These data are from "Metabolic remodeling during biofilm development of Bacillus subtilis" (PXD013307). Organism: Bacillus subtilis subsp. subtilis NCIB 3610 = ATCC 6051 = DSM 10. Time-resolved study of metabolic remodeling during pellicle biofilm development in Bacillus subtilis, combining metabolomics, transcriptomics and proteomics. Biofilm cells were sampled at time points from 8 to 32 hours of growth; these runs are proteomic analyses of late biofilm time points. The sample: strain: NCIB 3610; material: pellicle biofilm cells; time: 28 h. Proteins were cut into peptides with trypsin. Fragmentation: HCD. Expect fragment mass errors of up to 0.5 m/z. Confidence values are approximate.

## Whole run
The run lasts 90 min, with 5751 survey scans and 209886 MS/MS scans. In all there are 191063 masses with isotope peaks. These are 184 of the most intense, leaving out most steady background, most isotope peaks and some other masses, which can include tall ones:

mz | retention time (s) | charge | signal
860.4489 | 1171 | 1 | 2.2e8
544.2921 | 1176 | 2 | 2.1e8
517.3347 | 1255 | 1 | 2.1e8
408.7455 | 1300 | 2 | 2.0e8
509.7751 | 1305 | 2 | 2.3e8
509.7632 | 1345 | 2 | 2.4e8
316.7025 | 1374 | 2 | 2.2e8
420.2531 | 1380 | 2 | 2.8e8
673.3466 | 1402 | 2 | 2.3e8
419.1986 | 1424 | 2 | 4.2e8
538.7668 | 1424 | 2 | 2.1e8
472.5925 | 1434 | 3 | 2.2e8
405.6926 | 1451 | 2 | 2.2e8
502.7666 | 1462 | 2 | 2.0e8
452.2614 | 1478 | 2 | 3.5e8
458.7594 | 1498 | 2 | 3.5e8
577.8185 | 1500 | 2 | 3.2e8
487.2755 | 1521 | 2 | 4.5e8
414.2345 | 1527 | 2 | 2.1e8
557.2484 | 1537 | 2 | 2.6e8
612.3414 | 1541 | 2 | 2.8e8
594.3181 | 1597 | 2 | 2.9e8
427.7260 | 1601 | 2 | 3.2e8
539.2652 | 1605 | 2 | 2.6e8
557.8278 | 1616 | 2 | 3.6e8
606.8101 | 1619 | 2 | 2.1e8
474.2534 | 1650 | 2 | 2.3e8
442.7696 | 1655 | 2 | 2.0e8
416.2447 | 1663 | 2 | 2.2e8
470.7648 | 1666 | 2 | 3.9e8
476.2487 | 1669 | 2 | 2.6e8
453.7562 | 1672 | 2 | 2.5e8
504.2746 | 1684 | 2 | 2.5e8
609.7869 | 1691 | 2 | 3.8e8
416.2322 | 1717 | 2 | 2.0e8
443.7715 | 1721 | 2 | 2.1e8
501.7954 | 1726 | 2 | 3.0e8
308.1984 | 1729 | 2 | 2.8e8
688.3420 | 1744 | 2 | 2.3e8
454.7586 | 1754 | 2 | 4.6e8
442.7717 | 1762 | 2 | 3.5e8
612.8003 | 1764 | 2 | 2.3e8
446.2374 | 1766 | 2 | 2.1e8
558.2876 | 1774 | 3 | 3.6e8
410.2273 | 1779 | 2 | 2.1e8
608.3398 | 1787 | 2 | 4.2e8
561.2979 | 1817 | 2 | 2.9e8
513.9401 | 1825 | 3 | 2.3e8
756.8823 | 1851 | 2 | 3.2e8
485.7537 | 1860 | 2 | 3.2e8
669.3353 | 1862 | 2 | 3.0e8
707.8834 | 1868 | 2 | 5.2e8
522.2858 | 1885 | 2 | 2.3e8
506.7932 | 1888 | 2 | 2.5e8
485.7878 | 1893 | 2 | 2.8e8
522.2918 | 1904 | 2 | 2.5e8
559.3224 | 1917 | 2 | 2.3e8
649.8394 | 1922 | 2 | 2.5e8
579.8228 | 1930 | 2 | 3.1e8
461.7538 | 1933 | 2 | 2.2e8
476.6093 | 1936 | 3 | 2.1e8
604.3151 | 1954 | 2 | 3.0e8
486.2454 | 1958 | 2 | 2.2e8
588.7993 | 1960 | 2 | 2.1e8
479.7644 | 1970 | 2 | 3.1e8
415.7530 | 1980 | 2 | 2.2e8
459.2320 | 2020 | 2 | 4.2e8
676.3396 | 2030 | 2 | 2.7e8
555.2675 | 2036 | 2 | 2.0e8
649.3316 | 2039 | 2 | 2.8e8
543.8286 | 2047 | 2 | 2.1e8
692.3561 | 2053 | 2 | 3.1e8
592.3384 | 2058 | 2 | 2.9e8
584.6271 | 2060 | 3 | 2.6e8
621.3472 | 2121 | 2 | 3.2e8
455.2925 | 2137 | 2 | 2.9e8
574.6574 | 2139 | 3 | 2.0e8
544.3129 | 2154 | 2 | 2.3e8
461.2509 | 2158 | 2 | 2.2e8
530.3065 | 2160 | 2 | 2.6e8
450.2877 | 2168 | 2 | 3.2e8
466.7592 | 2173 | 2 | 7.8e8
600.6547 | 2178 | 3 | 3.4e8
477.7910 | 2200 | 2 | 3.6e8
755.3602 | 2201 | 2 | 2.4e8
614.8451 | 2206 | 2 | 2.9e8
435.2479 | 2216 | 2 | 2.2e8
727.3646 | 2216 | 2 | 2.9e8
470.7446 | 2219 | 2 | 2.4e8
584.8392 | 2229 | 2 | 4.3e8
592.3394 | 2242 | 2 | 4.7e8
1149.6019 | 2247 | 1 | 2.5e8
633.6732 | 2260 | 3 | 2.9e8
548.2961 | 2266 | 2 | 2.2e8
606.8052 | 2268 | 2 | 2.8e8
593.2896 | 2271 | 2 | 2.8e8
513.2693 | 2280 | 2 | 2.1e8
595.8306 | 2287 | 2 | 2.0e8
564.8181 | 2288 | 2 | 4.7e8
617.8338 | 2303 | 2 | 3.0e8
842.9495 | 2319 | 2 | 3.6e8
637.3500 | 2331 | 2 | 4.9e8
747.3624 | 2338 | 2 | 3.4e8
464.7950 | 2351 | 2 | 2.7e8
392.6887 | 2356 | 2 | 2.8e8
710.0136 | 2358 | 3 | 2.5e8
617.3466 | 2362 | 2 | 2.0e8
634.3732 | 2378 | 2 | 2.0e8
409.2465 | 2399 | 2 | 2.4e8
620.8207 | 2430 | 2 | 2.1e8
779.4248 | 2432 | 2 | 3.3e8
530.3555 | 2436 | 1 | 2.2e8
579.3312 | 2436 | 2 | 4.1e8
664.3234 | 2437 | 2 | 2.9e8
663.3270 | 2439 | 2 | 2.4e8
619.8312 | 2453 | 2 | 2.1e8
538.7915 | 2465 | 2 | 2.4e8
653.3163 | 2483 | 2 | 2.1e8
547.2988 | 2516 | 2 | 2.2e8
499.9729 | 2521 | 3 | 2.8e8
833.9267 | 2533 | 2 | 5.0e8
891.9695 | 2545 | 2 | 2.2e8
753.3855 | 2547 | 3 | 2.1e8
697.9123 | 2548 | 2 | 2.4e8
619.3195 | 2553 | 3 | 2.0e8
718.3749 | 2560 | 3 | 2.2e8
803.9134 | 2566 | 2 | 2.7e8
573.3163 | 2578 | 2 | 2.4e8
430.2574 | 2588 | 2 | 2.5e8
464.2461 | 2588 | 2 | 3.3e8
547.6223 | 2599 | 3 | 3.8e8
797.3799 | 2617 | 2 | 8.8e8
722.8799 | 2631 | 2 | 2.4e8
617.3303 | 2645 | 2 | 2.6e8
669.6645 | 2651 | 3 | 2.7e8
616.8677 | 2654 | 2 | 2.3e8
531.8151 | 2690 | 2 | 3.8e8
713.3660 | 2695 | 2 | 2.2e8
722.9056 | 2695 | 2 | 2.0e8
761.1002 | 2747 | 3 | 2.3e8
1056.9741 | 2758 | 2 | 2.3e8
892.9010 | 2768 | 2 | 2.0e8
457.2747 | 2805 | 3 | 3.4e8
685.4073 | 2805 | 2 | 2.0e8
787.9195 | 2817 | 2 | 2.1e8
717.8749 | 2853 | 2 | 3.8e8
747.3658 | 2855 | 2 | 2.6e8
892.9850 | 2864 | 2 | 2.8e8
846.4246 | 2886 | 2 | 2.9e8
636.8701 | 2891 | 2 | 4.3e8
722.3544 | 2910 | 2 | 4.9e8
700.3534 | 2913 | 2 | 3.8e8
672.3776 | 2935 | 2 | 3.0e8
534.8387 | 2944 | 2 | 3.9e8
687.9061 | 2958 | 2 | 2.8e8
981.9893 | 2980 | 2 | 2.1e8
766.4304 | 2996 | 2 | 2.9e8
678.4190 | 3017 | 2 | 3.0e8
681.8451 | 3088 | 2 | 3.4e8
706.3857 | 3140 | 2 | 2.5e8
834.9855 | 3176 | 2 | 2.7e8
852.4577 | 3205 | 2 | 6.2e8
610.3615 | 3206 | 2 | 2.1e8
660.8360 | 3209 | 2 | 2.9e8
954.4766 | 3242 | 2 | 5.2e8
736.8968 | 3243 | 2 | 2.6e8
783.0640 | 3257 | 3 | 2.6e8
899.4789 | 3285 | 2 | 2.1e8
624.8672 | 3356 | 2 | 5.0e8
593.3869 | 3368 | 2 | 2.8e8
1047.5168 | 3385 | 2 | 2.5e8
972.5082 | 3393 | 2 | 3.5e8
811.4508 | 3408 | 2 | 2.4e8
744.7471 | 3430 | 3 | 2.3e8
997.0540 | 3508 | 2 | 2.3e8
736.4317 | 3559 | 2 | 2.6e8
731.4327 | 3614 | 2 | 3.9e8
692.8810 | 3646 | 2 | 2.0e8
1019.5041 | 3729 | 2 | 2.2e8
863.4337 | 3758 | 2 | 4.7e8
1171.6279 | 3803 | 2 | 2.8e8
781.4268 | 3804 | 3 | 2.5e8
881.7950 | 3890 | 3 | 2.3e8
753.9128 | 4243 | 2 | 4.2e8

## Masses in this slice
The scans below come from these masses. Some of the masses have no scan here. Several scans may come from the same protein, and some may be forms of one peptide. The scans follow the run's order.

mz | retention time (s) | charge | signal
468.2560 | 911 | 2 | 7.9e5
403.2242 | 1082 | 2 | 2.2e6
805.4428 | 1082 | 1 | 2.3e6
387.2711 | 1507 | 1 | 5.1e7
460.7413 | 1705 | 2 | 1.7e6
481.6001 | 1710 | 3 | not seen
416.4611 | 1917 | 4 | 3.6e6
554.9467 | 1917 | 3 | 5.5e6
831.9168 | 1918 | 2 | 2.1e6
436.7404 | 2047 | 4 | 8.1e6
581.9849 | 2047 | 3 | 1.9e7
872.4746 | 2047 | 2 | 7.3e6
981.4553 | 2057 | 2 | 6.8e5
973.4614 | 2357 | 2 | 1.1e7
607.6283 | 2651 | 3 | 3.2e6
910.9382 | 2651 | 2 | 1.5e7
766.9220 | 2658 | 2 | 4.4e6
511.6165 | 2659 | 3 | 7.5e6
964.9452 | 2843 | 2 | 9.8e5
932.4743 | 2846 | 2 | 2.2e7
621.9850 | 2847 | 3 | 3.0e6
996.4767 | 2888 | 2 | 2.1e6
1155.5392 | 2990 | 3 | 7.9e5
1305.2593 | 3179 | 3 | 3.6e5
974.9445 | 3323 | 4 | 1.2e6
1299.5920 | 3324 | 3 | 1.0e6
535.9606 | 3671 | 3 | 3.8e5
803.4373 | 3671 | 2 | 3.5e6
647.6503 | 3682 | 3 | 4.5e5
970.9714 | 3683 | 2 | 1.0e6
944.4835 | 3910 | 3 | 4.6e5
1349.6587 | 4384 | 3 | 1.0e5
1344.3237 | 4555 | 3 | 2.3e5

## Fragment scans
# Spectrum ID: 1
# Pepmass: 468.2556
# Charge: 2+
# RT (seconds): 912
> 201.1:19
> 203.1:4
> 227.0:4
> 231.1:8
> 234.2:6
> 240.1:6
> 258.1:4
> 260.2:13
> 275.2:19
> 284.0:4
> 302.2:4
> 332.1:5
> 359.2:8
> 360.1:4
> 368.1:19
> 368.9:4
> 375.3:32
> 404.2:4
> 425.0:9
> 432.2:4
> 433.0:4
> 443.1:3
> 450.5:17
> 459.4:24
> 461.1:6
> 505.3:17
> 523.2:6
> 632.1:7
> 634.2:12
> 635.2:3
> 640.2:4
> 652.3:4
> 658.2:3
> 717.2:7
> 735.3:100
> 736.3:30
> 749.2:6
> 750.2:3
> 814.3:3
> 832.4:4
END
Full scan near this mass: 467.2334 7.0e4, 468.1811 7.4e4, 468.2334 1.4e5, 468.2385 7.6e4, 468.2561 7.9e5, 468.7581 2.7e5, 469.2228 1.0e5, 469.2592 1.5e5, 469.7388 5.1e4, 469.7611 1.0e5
Candidate peptides: {"SITETEKK": "99%"}
From: Putative efflux system protein YvrP (yvrP, O35007)
Peak identities: 275.2 = y2, 404.2 = y3, 505.3 = y4, 634.2 = y5, 735.3 = y6, 368.1 = y6++, 425.0 = y7++, 201.1 = b2, 302.2 = b3, 258.1 = y2-NH3, 359.2 = y6-H2O++, 284.0 = b3-H2O, 459.4 = prec-H2O++, 635.2 = y5 isotope, 736.3 = y6 isotope

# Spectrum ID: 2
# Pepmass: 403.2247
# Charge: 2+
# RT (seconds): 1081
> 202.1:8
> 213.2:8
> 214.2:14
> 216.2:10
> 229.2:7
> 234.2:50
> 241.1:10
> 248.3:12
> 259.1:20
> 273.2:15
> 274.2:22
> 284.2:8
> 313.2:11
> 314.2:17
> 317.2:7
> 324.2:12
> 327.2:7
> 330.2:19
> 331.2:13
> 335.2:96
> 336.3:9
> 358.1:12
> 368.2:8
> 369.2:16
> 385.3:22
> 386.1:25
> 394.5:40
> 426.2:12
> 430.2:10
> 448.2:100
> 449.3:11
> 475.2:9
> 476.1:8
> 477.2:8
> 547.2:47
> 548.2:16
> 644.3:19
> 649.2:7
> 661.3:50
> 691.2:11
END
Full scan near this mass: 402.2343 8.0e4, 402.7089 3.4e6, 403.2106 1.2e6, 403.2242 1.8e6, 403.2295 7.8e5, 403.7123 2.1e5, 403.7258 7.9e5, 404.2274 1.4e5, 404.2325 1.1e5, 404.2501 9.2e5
Candidate peptides: {"GSNVITSK": "99%"}
From: Putative efflux system protein YvrP (yvrP, O35007)
Peak identities: 234.2 = y2, 335.2 = y3, 448.2 = y4, 547.2 = y5, 274.2 = y5++, 661.3 = y6, 259.1 = b3, 358.1 = b4, 317.2 = y3-H2O, 430.2 = y4-H2O, 241.1 = b3-H2O, 394.5 = prec-H2O++, 449.3 = y4 isotope, 548.2 = y5 isotope

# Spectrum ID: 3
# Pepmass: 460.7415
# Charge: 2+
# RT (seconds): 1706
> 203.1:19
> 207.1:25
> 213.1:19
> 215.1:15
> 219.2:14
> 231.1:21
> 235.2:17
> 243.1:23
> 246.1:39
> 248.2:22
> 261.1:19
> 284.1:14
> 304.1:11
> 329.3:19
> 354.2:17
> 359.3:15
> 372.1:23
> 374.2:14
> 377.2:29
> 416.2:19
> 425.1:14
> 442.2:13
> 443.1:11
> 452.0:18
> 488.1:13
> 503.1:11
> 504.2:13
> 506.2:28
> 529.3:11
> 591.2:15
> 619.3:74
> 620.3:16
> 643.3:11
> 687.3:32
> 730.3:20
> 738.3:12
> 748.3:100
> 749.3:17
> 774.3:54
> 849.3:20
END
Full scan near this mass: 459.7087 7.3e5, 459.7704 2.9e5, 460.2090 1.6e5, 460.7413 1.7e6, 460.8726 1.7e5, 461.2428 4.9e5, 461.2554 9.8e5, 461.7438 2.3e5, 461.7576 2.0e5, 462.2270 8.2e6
Candidate peptides: {"ATELEMVK": "99%"}
From: 14.7 kDa ribonuclease H-like protein (rnhA, P54162)
Peak identities: 246.1 = y2, 377.2 = y3, 506.2 = y4, 619.3 = y5, 748.3 = y6, 849.3 = y7, 425.1 = y7++, 774.3 = b7, 730.3 = y6-H2O, 284.1 = b3-H2O, 452.0 = prec-H2O++, 620.3 = y5 isotope, 749.3 = y6 isotope

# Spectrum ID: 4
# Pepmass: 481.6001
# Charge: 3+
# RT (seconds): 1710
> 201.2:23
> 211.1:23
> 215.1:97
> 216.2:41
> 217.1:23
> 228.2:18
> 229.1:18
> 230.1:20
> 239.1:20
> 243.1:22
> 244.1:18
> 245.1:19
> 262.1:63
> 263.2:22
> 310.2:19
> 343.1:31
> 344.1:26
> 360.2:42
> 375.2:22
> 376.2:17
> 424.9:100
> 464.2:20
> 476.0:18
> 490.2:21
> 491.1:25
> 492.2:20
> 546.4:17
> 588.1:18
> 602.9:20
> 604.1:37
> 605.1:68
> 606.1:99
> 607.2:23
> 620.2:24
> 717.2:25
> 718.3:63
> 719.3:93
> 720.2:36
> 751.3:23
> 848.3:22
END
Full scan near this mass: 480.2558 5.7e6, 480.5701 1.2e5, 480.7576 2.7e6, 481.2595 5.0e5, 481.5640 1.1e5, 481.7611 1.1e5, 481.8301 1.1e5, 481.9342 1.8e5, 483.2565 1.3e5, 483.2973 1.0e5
Candidate peptides: not identified

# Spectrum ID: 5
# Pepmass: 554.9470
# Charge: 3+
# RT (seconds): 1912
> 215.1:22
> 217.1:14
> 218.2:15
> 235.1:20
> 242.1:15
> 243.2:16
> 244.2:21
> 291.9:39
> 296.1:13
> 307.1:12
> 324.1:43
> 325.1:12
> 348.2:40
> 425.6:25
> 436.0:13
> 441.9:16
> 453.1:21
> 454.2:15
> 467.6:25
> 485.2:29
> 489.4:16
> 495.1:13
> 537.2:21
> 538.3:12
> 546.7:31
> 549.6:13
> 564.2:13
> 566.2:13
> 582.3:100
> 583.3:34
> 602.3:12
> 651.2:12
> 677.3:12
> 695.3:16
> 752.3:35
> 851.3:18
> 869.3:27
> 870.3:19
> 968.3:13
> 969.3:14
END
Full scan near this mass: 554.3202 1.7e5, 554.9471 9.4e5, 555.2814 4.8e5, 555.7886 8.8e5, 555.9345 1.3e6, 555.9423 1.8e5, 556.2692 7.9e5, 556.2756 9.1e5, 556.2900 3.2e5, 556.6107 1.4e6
Candidate peptides: {"WHELSTDVLPHGGSK": "99%"}
From: Putative phosphatase YkrA (ykrA, Q45494)
Peak identities: 348.2 = y4, 485.2 = y5, 243.2 = y5++, 582.3 = y6, 291.9 = y6++, 695.3 = y7, 324.1 = b2, 453.1 = b3, 566.2 = b4, 869.3 = b7, 968.3 = b8, 217.1 = y2-NH3, 564.2 = y6-H2O, 851.3 = b7-H2O, 296.1 = a2, 583.3 = y6 isotope, 870.3 = b7 isotope

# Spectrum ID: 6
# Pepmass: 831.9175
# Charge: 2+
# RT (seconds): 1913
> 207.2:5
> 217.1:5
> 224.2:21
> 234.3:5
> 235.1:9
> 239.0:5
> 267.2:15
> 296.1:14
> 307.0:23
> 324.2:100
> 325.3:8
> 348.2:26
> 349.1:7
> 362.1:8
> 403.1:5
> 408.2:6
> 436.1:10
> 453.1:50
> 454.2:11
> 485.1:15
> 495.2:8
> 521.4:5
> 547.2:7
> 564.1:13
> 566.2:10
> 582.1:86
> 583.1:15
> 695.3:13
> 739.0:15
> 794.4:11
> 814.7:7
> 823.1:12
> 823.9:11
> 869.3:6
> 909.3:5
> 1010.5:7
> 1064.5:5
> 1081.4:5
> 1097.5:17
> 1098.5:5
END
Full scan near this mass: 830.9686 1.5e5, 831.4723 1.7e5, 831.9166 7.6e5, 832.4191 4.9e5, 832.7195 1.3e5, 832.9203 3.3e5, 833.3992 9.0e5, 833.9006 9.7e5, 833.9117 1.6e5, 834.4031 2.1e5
Same neutral mass as scan 5, in a different charge state and at about the same time. Recurring here: scan 5's b2, b3, b4, b7, y4, y5, y6 and y7.
Candidate peptides: {"WHELSTDVLPHGGSK": "99%"}
From: Putative phosphatase YkrA (ykrA, Q45494)
Peak identities: 234.3 = y2, 348.2 = y4, 485.1 = y5, 582.1 = y6, 695.3 = y7, 794.4 = y8, 909.3 = y9, 1010.5 = y10, 1097.5 = y11, 739.0 = y14++, 324.2 = b2, 453.1 = b3, 566.2 = b4, 869.3 = b7, 1081.4 = b9, 217.1 = y2-NH3, 564.1 = y6-H2O, 307.0 = b2-NH3, 296.1 = a2, 823.1 = prec-H2O++, 454.2 = b3 isotope, 583.1 = y6 isotope, 1098.5 = y11 isotope

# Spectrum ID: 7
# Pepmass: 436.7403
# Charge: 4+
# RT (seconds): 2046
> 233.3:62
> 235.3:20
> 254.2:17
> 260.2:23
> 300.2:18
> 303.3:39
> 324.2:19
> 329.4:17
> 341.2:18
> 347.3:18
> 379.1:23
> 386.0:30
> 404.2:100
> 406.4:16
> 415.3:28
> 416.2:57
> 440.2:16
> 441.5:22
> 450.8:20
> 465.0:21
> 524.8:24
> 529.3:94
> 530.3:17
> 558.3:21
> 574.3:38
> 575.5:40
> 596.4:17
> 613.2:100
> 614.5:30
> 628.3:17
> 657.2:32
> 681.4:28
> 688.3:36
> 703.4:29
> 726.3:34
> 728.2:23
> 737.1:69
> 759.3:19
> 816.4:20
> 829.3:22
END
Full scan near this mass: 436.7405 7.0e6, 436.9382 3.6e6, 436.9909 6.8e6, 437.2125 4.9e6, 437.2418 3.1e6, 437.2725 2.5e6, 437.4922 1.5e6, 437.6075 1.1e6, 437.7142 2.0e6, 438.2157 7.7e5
Candidate peptides: {"ATVADHPHVLEGIGSLK": "99%"}
From: Putative phosphatase YkrA (ykrA, Q45494)
Peak identities: 260.2 = y2, 347.3 = y3, 404.2 = y4, 574.3 = y6, 703.4 = y7, 816.4 = y8, 575.5 = y11++, 737.1 = y14++, 524.8 = y15+++, 558.3 = y16+++, 829.3 = b8, 415.3 = b8++, 465.0 = b9++, 614.5 = b12++, 440.2 = b5-H2O, 406.4 = b8-H2O++

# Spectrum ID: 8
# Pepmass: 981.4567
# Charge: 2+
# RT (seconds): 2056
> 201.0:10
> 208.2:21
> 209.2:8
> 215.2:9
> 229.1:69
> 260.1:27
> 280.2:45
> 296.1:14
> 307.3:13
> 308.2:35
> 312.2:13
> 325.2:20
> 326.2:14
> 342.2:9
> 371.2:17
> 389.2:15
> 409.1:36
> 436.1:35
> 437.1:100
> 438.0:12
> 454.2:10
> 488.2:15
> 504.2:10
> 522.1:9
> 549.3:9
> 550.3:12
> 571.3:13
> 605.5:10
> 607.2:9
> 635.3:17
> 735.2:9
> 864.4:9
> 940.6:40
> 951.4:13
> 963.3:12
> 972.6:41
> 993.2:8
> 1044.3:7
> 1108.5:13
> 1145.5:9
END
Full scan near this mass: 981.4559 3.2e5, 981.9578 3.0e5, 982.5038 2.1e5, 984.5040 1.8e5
Candidate peptides: {"QPVEIGETDENDM(ox)VEIK": "99%"}
From: Putative efflux system protein YvrP (yvrP, O35007)
Peak identities: 260.1 = y2, 389.2 = y3, 488.2 = y4, 635.3 = y5, 864.4 = y7, 1108.5 = y9, 605.5 = y10++, 325.2 = b3, 454.2 = b4, 371.2 = y3-H2O, 208.2 = b2-H2O, 307.3 = b3-H2O, 308.2 = b3-NH3, 436.1 = b4-H2O, 437.1 = b4-NH3, 549.3 = b5-H2O, 550.3 = b5-NH3, 607.2 = b6-NH3, 735.2 = b7-H2O, 951.4 = b9-H2O, 972.6 = prec-H2O++, 438.0 = b4-NH3 isotope

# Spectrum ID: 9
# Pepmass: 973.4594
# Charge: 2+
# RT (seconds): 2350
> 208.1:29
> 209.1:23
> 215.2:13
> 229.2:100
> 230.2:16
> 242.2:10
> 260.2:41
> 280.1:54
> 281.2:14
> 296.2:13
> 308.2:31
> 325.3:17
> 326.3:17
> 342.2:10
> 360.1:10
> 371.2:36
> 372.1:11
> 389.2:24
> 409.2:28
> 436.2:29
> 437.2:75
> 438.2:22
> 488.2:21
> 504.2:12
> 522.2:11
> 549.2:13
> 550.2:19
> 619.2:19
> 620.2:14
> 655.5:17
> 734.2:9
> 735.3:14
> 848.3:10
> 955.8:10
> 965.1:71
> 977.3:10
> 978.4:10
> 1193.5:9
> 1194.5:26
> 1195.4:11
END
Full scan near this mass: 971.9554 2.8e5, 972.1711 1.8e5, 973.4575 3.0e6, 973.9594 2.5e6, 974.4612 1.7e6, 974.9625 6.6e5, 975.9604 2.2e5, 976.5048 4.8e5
Relative to scan 8, the neutral mass is about 15.99 Da lighter. Shared peaks include that scan's b3, y2, y3 and y4. Moved by the same mass: scan 8's y5 to 619.2, y7 to 848.3.
Candidate peptides: {"QPVEIGETDENDMVEIK": "99%"}
From: Putative efflux system protein YvrP (yvrP, O35007)
Peak identities: 260.2 = y2, 389.2 = y3, 488.2 = y4, 619.2 = y5, 734.2 = y6, 848.3 = y7, 977.3 = y8, 1193.5 = y10, 325.3 = b3, 242.2 = y2-H2O, 371.2 = y3-H2O, 208.1 = b2-H2O, 308.2 = b3-NH3, 436.2 = b4-H2O, 437.2 = b4-NH3, 549.2 = b5-H2O, 550.2 = b5-NH3, 735.3 = b7-H2O, 1194.5 = b11-H2O, 372.1 = y3-H2O isotope, 438.2 = b4-NH3 isotope, 1195.4 = b11-H2O isotope

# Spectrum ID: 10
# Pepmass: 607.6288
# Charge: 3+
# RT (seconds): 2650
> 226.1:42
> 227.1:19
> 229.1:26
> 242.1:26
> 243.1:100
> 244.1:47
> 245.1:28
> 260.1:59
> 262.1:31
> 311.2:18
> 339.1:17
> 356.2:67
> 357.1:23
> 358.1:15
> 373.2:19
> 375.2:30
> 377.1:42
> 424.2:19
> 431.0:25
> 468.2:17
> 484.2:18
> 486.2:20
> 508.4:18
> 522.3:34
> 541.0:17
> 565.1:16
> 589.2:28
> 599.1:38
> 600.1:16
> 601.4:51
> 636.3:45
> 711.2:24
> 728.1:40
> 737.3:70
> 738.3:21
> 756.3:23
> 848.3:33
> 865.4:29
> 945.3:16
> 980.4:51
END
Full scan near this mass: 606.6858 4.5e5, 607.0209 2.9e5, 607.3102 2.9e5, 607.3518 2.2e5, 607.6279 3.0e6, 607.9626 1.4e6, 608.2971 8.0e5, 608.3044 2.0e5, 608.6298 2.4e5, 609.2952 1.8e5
Candidate peptides: {"NQLQDELDQTNFDLK": "99%"}
From: Putative efflux system protein YvrP (yvrP, O35007)
Peak identities: 260.1 = y2, 375.2 = y3, 522.3 = y4, 636.3 = y5, 737.3 = y6, 865.4 = y7, 980.4 = y8, 243.1 = b2, 356.2 = b3, 484.2 = b4, 599.1 = b5, 728.1 = b6, 242.1 = y2-H2O, 424.2 = y7-H2O++, 339.1 = b3-NH3, 711.2 = b6-NH3, 600.1 = b5 isotope, 738.3 = y6 isotope

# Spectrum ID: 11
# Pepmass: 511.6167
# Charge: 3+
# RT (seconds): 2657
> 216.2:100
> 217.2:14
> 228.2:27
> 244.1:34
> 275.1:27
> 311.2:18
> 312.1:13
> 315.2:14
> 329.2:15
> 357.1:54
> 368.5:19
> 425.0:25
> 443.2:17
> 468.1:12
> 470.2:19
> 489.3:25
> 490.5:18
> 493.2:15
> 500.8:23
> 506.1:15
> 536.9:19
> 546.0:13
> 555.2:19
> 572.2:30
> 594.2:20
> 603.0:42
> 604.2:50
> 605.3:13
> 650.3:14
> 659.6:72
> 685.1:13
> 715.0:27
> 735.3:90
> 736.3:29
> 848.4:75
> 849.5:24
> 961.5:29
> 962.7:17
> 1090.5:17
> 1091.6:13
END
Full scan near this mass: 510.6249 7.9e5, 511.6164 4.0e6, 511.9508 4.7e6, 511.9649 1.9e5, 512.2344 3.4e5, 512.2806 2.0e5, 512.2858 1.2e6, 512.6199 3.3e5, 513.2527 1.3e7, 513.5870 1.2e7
Candidate peptides: {"SQINELLMDTIKK": "99%"}
From: Putative efflux system protein YvrP (yvrP, O35007)
Peak identities: 275.1 = y2, 489.3 = y4, 604.2 = y5, 735.3 = y6, 368.5 = y6++, 848.4 = y7, 961.5 = y8, 1090.5 = y9, 546.0 = y9++, 603.0 = y10++, 659.6 = y11++, 216.2 = b2, 329.2 = b3, 443.2 = b4, 572.2 = b5, 536.9 = y9-H2O++, 650.3 = y11-H2O++, 311.2 = b3-H2O, 555.2 = b5-NH3, 425.0 = b4-H2O or y7++, 605.3 = y5 isotope, 736.3 = y6 isotope, 849.5 = y7 isotope, 962.7 = y8 isotope, 1091.6 = y9 isotope

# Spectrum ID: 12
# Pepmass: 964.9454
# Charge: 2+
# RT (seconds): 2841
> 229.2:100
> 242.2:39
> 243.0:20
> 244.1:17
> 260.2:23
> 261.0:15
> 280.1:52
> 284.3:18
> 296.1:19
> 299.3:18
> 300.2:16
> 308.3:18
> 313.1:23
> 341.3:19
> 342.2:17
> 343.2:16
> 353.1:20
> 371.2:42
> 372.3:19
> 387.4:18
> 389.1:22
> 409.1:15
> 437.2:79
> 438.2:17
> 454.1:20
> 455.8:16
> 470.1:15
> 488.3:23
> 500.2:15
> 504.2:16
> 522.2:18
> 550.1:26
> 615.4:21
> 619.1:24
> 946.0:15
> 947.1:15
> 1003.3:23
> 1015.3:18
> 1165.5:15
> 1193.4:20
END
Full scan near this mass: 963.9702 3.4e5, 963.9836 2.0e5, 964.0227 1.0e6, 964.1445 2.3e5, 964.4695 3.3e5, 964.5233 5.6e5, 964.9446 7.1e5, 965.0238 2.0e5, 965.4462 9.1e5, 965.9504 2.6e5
Compared with scan 9, this peptide measures about 17.03 Da lighter. Recurring here: that scan's y2, y3, y4, y5 and y10. Moved by the same mass: that scan's b3 to 308.3.
Candidate peptides: {"(pyro)-QPVEIGETDENDMVEIK": "99%"}
From: Putative efflux system protein YvrP (yvrP, O35007)
Peak identities: 260.2 = y2, 389.1 = y3, 488.3 = y4, 619.1 = y5, 1193.4 = y10, 308.3 = b3, 437.2 = b4, 550.1 = b5, 242.2 = y2-H2O, 371.2 = y3-H2O, 280.1 = a3, 409.1 = a4, 522.2 = a5, 438.2 = b4 isotope

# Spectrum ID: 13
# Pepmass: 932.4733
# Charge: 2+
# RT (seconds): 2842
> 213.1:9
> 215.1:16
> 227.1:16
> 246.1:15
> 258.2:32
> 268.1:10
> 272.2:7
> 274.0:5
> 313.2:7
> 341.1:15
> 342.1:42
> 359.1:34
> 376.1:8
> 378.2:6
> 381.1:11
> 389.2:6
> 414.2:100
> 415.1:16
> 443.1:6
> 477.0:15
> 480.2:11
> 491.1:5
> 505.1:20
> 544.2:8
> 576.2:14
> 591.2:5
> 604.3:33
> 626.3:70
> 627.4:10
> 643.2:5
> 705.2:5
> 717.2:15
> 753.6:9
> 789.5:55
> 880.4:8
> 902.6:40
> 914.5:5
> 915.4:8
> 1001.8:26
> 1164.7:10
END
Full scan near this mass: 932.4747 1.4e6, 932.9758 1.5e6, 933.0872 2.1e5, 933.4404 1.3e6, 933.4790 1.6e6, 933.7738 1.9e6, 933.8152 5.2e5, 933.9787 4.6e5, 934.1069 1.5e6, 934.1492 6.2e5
Candidate peptides: {"SGLTPEDYVIYPDPAVK": "99%"}
From: Putative efflux system protein YvrP (yvrP, O35007)
Peak identities: 246.1 = y2, 414.2 = y4, 626.3 = y6, 789.5 = y7, 902.6 = y8, 1001.8 = y9, 1164.7 = y10, 705.2 = y12++, 753.6 = y13++, 258.2 = b3, 359.1 = b4, 443.1 = y8-H2O++, 341.1 = b4-H2O, 415.1 = y4 isotope, 627.4 = y6 isotope

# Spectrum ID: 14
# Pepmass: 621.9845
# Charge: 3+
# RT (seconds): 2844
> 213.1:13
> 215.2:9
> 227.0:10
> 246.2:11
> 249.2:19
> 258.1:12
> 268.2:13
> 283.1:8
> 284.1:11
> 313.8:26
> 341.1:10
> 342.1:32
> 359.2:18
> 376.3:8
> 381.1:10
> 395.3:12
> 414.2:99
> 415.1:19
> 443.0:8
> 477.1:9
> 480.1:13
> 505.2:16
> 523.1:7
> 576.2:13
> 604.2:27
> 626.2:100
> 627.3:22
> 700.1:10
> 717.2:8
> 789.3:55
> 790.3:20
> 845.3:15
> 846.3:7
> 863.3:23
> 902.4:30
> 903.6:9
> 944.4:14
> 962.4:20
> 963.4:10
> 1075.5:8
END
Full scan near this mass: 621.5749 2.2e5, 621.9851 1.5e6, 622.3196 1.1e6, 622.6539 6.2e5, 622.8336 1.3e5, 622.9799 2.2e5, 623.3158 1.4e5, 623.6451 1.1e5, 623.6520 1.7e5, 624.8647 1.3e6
Same neutral mass as scan 13, in a different charge state and at about the same time. Recurring here: scan 13's b3, b4, y2, y4, y6, y7 and y8.
Candidate peptides: {"SGLTPEDYVIYPDPAVK": "99%"}
From: Putative efflux system protein YvrP (yvrP, O35007)
Peak identities: 246.2 = y2, 414.2 = y4, 626.2 = y6, 313.8 = y6++, 789.3 = y7, 395.3 = y7++, 902.4 = y8, 258.1 = b3, 359.2 = b4, 700.1 = b7, 863.3 = b8, 962.4 = b9, 1075.5 = b10, 341.1 = b4-H2O, 845.3 = b8-H2O, 944.4 = b9-H2O, 415.1 = y4 isotope, 627.3 = y6 isotope, 790.3 = y7 isotope, 846.3 = b8-H2O isotope, 903.6 = y8 isotope, 963.4 = b9 isotope

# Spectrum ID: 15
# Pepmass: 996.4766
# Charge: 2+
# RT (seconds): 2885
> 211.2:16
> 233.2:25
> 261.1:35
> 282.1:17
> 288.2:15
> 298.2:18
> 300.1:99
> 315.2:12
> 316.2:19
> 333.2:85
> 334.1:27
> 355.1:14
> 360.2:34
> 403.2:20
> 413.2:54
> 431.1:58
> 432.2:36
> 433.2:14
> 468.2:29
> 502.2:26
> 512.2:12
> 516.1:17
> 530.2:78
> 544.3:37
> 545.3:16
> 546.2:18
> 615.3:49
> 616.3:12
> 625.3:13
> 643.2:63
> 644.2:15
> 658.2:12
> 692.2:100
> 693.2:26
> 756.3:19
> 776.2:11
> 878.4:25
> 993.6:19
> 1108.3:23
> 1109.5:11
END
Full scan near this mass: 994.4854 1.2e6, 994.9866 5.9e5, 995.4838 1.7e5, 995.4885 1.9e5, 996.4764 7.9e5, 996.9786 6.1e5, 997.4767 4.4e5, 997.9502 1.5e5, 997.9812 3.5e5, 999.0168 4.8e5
Candidate peptides: {"LPSDMVIQDDGEPYVWK": "99%"}
From: Putative efflux system protein YvrP (yvrP, O35007)
Peak identities: 333.2 = y2, 692.2 = y5, 878.4 = y7, 993.6 = y8, 1108.3 = y9, 211.2 = b2, 298.2 = b3, 413.2 = b4, 544.3 = b5, 643.2 = b6, 756.3 = b7, 315.2 = y2-H2O, 316.2 = y2-NH3, 625.3 = b6-H2O, 615.3 = a6, 545.3 = b5 isotope, 644.2 = b6 isotope, 693.2 = y5 isotope, 1109.5 = y9 isotope

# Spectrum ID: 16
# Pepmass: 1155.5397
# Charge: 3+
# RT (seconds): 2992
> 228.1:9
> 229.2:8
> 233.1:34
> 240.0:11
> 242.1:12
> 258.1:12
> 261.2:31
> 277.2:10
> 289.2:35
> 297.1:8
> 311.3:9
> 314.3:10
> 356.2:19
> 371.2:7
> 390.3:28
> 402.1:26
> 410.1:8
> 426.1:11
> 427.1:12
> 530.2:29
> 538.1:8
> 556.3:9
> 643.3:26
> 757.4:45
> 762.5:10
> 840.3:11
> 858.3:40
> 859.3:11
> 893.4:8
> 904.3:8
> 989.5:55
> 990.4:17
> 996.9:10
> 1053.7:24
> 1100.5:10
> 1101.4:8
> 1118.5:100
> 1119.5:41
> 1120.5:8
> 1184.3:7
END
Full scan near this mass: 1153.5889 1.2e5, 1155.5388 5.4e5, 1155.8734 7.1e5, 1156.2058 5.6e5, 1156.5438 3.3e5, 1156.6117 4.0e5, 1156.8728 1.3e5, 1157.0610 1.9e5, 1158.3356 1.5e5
Candidate peptides: {"LFEYEGEDHSDEVEQANLQIEMTNLQINR": "99%"}
From: Putative efflux system protein YvrP (yvrP, O35007)
Peak identities: 289.2 = y2, 402.1 = y3, 530.2 = y4, 643.3 = y5, 757.4 = y6, 858.3 = y7, 989.5 = y8, 1118.5 = y9, 893.4 = y15++, 261.2 = b2, 390.3 = b3, 277.2 = b4++, 904.3 = b15++, 996.9 = b17++, 1053.7 = b18++, 1100.5 = y9-H2O, 233.1 = a2, 840.3 = b14++ or a7, 859.3 = y7 isotope, 990.4 = y8 isotope, 1101.4 = y9-H2O isotope, 1119.5 = y9 isotope

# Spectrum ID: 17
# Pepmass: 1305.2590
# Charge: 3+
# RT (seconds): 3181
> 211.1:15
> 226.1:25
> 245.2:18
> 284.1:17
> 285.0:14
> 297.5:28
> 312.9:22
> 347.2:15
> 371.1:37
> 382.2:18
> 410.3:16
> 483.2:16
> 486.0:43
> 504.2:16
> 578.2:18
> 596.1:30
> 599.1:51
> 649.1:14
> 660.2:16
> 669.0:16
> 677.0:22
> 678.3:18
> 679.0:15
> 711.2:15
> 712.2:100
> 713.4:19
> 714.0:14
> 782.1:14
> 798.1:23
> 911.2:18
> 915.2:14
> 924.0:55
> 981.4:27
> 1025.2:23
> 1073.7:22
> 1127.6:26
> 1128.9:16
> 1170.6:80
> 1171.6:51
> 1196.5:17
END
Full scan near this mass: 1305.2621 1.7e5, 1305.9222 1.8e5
Candidate peptides: {"LPAGAGEGEESESFADEEM(ox)NPQSSNYPFTILLDSHK at M+1": "85%", "another sequence or form": "15%"}
From: Putative efflux system protein YvrP (yvrP, O35007)
Peak identities: 284.1 = y2, 371.1 = y3, 486.0 = y4, 599.1 = y5, 712.2 = y6, 1170.6 = y10, 924.0 = y16++, 211.1 = b2, 410.3 = b5, 596.1 = b7, 782.1 = b9, 911.2 = b10, 1127.6 = b12, 578.2 = b7-H2O, 1196.5 = b13-H2O, 382.2 = a5, 713.4 = y6 isotope, 1171.6 = y10 isotope

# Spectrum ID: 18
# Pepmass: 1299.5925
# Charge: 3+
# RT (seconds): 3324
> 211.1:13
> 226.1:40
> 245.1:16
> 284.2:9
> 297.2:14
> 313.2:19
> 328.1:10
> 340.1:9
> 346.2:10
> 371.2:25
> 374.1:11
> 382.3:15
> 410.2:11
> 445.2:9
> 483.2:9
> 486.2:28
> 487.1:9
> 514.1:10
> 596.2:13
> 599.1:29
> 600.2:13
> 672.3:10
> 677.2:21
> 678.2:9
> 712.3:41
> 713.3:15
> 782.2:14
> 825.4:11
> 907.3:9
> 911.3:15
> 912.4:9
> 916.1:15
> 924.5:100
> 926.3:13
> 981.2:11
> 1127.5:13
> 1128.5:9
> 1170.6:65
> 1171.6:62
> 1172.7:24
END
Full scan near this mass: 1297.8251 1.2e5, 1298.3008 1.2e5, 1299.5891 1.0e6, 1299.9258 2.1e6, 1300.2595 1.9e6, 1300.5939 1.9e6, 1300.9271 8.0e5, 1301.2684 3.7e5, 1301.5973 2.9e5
Candidate peptides: {"LPAGAGEGEESESFADEEMNPQSSNYPFTILLDSHK": "90%"}
From: Putative efflux system protein YvrP (yvrP, O35007)
Peak identities: 284.2 = y2, 371.2 = y3, 486.2 = y4, 599.1 = y5, 712.3 = y6, 825.4 = y7, 926.3 = y8, 1170.6 = y10, 211.1 = b2, 410.2 = b5, 596.2 = b7, 782.2 = b9, 911.3 = b10, 1127.5 = b12, 924.5 = y24+++ or y16++, 487.1 = y4 isotope, 600.2 = y5 isotope, 713.3 = y6 isotope, 912.4 = b10 isotope, 1128.5 = b12 isotope

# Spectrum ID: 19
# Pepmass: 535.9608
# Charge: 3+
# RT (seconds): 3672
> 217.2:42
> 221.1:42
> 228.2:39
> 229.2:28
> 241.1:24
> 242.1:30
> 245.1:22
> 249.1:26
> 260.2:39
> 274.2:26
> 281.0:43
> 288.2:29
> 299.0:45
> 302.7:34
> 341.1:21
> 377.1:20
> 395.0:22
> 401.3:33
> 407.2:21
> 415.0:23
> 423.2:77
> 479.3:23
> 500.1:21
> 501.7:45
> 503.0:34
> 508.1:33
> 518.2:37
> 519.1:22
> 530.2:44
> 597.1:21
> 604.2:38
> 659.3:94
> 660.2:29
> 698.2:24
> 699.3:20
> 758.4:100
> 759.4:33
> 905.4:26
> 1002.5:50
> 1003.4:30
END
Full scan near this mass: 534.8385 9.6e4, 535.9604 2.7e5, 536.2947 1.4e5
Candidate peptides: {"NITFQPFVEEIIR": "99%"}
From: 14.7 kDa ribonuclease H-like protein (rnhA, P54162)
Peak identities: 288.2 = y2, 401.3 = y3, 530.2 = y4, 659.3 = y5, 758.4 = y6, 905.4 = y7, 1002.5 = y8, 501.7 = y8++, 228.2 = b2, 604.2 = b5, 660.2 = y5 isotope, 759.4 = y6 isotope, 1003.4 = y8 isotope

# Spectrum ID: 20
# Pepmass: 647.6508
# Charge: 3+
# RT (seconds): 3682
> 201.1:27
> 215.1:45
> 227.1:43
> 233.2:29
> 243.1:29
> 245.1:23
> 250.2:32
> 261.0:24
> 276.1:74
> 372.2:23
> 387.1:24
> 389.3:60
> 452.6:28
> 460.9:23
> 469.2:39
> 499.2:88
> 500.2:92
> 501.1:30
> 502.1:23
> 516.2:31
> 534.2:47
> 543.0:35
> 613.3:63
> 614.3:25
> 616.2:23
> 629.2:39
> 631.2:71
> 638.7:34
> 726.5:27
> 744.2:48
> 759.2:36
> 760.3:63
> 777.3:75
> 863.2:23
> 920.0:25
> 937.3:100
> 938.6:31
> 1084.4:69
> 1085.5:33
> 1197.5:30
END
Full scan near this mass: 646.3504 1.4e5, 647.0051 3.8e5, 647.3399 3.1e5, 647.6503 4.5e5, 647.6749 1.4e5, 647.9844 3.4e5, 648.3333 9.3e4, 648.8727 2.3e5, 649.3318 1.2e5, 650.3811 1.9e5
Candidate peptides: {"EIFQLLLFC(cam)QDEEEK": "99%"}
From: Putative phosphatase YkrA (ykrA, Q45494)
Peak identities: 276.1 = y2, 534.2 = y4, 777.3 = y6, 389.3 = y6++, 937.3 = y7, 469.2 = y7++, 1084.4 = y8, 543.0 = y8++, 1197.5 = y9, 243.1 = b2, 387.1 = y3-H2O, 372.2 = b3-H2O, 500.2 = b4-H2O, 613.3 = b5-H2O, 726.5 = b6-H2O, 215.1 = a2, 631.2 = b5 or y5-H2O, 501.1 = b4-H2O isotope, 1085.5 = y8 isotope

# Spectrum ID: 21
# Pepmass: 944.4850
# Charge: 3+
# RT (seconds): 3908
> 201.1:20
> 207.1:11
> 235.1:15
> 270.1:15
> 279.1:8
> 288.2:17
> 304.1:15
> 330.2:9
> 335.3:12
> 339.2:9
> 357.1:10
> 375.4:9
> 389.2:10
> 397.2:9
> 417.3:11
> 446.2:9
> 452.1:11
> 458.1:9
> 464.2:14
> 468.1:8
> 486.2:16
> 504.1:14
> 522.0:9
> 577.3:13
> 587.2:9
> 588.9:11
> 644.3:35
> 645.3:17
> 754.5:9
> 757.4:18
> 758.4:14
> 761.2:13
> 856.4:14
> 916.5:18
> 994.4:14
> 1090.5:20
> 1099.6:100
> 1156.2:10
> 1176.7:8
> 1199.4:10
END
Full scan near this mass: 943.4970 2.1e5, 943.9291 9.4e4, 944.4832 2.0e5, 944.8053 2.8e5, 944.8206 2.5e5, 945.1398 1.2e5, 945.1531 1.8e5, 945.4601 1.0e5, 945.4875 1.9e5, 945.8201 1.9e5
Candidate peptides: {"AESFSIPIGVHTNQEAEFLALIEGMK": "90%"}
From: 14.7 kDa ribonuclease H-like protein (rnhA, P54162)
Peak identities: 335.3 = y3, 464.2 = y4, 577.3 = y5, 761.2 = y7, 644.3 = y17+++, 994.4 = y18++, 1199.4 = y22++, 201.1 = b2, 288.2 = b3, 446.2 = y4-H2O, 856.4 = y8-H2O, 270.1 = b3-H2O, 417.3 = b4-H2O, 504.1 = b5-H2O

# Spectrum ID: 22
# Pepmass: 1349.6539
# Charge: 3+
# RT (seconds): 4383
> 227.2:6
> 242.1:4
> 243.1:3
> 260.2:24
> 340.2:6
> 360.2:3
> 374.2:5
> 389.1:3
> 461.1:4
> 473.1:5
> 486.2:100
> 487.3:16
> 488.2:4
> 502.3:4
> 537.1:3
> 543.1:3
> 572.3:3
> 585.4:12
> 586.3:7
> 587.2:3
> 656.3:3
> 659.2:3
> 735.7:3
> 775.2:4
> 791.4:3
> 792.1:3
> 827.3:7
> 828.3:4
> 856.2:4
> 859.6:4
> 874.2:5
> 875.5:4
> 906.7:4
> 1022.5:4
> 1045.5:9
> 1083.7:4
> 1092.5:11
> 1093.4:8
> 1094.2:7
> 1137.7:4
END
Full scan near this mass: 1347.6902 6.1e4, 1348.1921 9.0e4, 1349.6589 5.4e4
Candidate peptides: {"LPFDIGDTYAFGDGLNDLQMIEYVGTGVAM(ox)GNAVPELK": "85%", "another sequence or form": "15%"}
From: Putative phosphatase YkrA (ykrA, Q45494)
Peak identities: 260.2 = y2, 389.1 = y3, 486.2 = y4, 585.4 = y5, 656.3 = y6, 827.3 = y8, 1045.5 = y10, 473.1 = b4, 1022.5 = b9, 1092.5 = b20++, 242.1 = y2-H2O, 340.2 = b3-H2O, 487.3 = y4 isotope, 828.3 = y8 isotope

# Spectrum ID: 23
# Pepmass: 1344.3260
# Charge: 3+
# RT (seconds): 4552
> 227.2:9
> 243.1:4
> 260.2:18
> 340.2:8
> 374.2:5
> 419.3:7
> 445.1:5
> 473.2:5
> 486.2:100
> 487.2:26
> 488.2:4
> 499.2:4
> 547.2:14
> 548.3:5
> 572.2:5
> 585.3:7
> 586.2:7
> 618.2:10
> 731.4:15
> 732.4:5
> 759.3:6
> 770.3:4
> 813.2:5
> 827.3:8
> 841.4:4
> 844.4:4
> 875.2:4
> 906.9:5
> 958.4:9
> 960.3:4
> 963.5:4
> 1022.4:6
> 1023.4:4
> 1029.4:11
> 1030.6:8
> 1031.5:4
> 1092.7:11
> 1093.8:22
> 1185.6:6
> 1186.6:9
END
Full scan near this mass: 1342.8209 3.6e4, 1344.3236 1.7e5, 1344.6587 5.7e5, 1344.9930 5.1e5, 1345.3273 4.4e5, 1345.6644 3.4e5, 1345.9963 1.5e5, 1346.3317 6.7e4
Against scan 22, this peptide measures about 15.98 Da lighter. The peaks in common include scan 22's b4, b9, b20++, y2, y4, y5 and y8. Shifted by that mass: that scan's y10 to 1029.4.
Candidate peptides: {"LPFDIGDTYAFGDGLNDLQMIEYVGTGVAMGNAVPELK": "90%"}
From: Putative phosphatase YkrA (ykrA, Q45494)
Peak identities: 260.2 = y2, 486.2 = y4, 585.3 = y5, 770.3 = y7, 827.3 = y8, 958.4 = y9, 1029.4 = y10, 1185.6 = y12, 473.2 = b4, 1022.4 = b9, 547.2 = b10++, 1092.7 = b20++, 243.1 = y2-NH3, 340.2 = b3-H2O, 841.4 = b8-H2O, 487.2 = y4 isotope, 1023.4 = b9 isotope, 1030.6 = y10 isotope

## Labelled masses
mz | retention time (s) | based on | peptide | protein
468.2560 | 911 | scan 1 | SITETEKK | yvrP
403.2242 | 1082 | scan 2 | GSNVITSK | yvrP
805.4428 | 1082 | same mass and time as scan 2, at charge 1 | GSNVITSK | yvrP
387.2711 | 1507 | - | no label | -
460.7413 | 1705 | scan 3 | ATELEMVK | rnhA
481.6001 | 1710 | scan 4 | no label | -
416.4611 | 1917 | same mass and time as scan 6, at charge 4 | WHELSTDVLPHGGSK | ykrA
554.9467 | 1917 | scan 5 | WHELSTDVLPHGGSK | ykrA
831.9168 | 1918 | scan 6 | WHELSTDVLPHGGSK | ykrA
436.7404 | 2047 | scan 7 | ATVADHPHVLEGIGSLK | ykrA
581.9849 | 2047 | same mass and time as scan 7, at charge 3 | ATVADHPHVLEGIGSLK | ykrA
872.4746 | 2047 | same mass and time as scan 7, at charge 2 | ATVADHPHVLEGIGSLK | ykrA
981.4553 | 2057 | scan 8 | QPVEIGETDENDM(ox)VEIK | yvrP
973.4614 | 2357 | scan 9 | QPVEIGETDENDMVEIK | yvrP
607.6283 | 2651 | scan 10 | NQLQDELDQTNFDLK | yvrP
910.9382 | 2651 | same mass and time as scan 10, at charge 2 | NQLQDELDQTNFDLK | yvrP
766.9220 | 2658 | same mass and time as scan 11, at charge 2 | SQINELLMDTIKK | yvrP
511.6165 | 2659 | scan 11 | SQINELLMDTIKK | yvrP
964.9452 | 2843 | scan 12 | (pyro)-QPVEIGETDENDMVEIK | yvrP
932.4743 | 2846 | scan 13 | SGLTPEDYVIYPDPAVK | yvrP
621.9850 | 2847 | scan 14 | SGLTPEDYVIYPDPAVK | yvrP
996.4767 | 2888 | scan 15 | LPSDMVIQDDGEPYVWK | yvrP
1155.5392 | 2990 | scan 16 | LFEYEGEDHSDEVEQANLQIEMTNLQINR | yvrP
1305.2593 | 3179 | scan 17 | LPAGAGEGEESESFADEEM(ox)NPQSSNYPFTILLDSHK at M+1 | yvrP
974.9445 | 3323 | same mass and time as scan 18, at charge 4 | LPAGAGEGEESESFADEEMNPQSSNYPFTILLDSHK | yvrP
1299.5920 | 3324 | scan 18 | LPAGAGEGEESESFADEEMNPQSSNYPFTILLDSHK | yvrP
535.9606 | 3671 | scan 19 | NITFQPFVEEIIR | rnhA
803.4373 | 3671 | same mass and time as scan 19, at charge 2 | NITFQPFVEEIIR | rnhA
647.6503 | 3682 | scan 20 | EIFQLLLFC(cam)QDEEEK | ykrA
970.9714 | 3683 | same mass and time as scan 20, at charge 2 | EIFQLLLFC(cam)QDEEEK | ykrA
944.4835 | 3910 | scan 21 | AESFSIPIGVHTNQEAEFLALIEGMK | rnhA
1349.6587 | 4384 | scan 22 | LPFDIGDTYAFGDGLNDLQMIEYVGTGVAM(ox)GNAVPELK | ykrA
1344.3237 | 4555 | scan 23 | LPFDIGDTYAFGDGLNDLQMIEYVGTGVAMGNAVPELK | ykrA

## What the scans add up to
- Scans 1, 2, 8, 9, 10, 11, 12, 13, 14, 15, 16, 17 and 18: 9 peptides of Putative efflux system protein YvrP (yvrP, O35007). These scans cover residues 100-128, 132-139, 149-163, 184-191, 229-241, 267-302, 326-342 and 352-385 of its 397 residues.
- Scans 3, 19 and 21: 3 peptides of 14.7 kDa ribonuclease H-like protein (rnhA, P54162). These scans cover residues 30-55 and 77-97 of its 132 residues.
- Scans 5, 6, 7, 20, 22 and 23: 4 peptides of Putative phosphatase YkrA (ykrA, Q45494). These scans cover residues 111-127, 142-156, 169-183 and 194-231 of its 257 residues.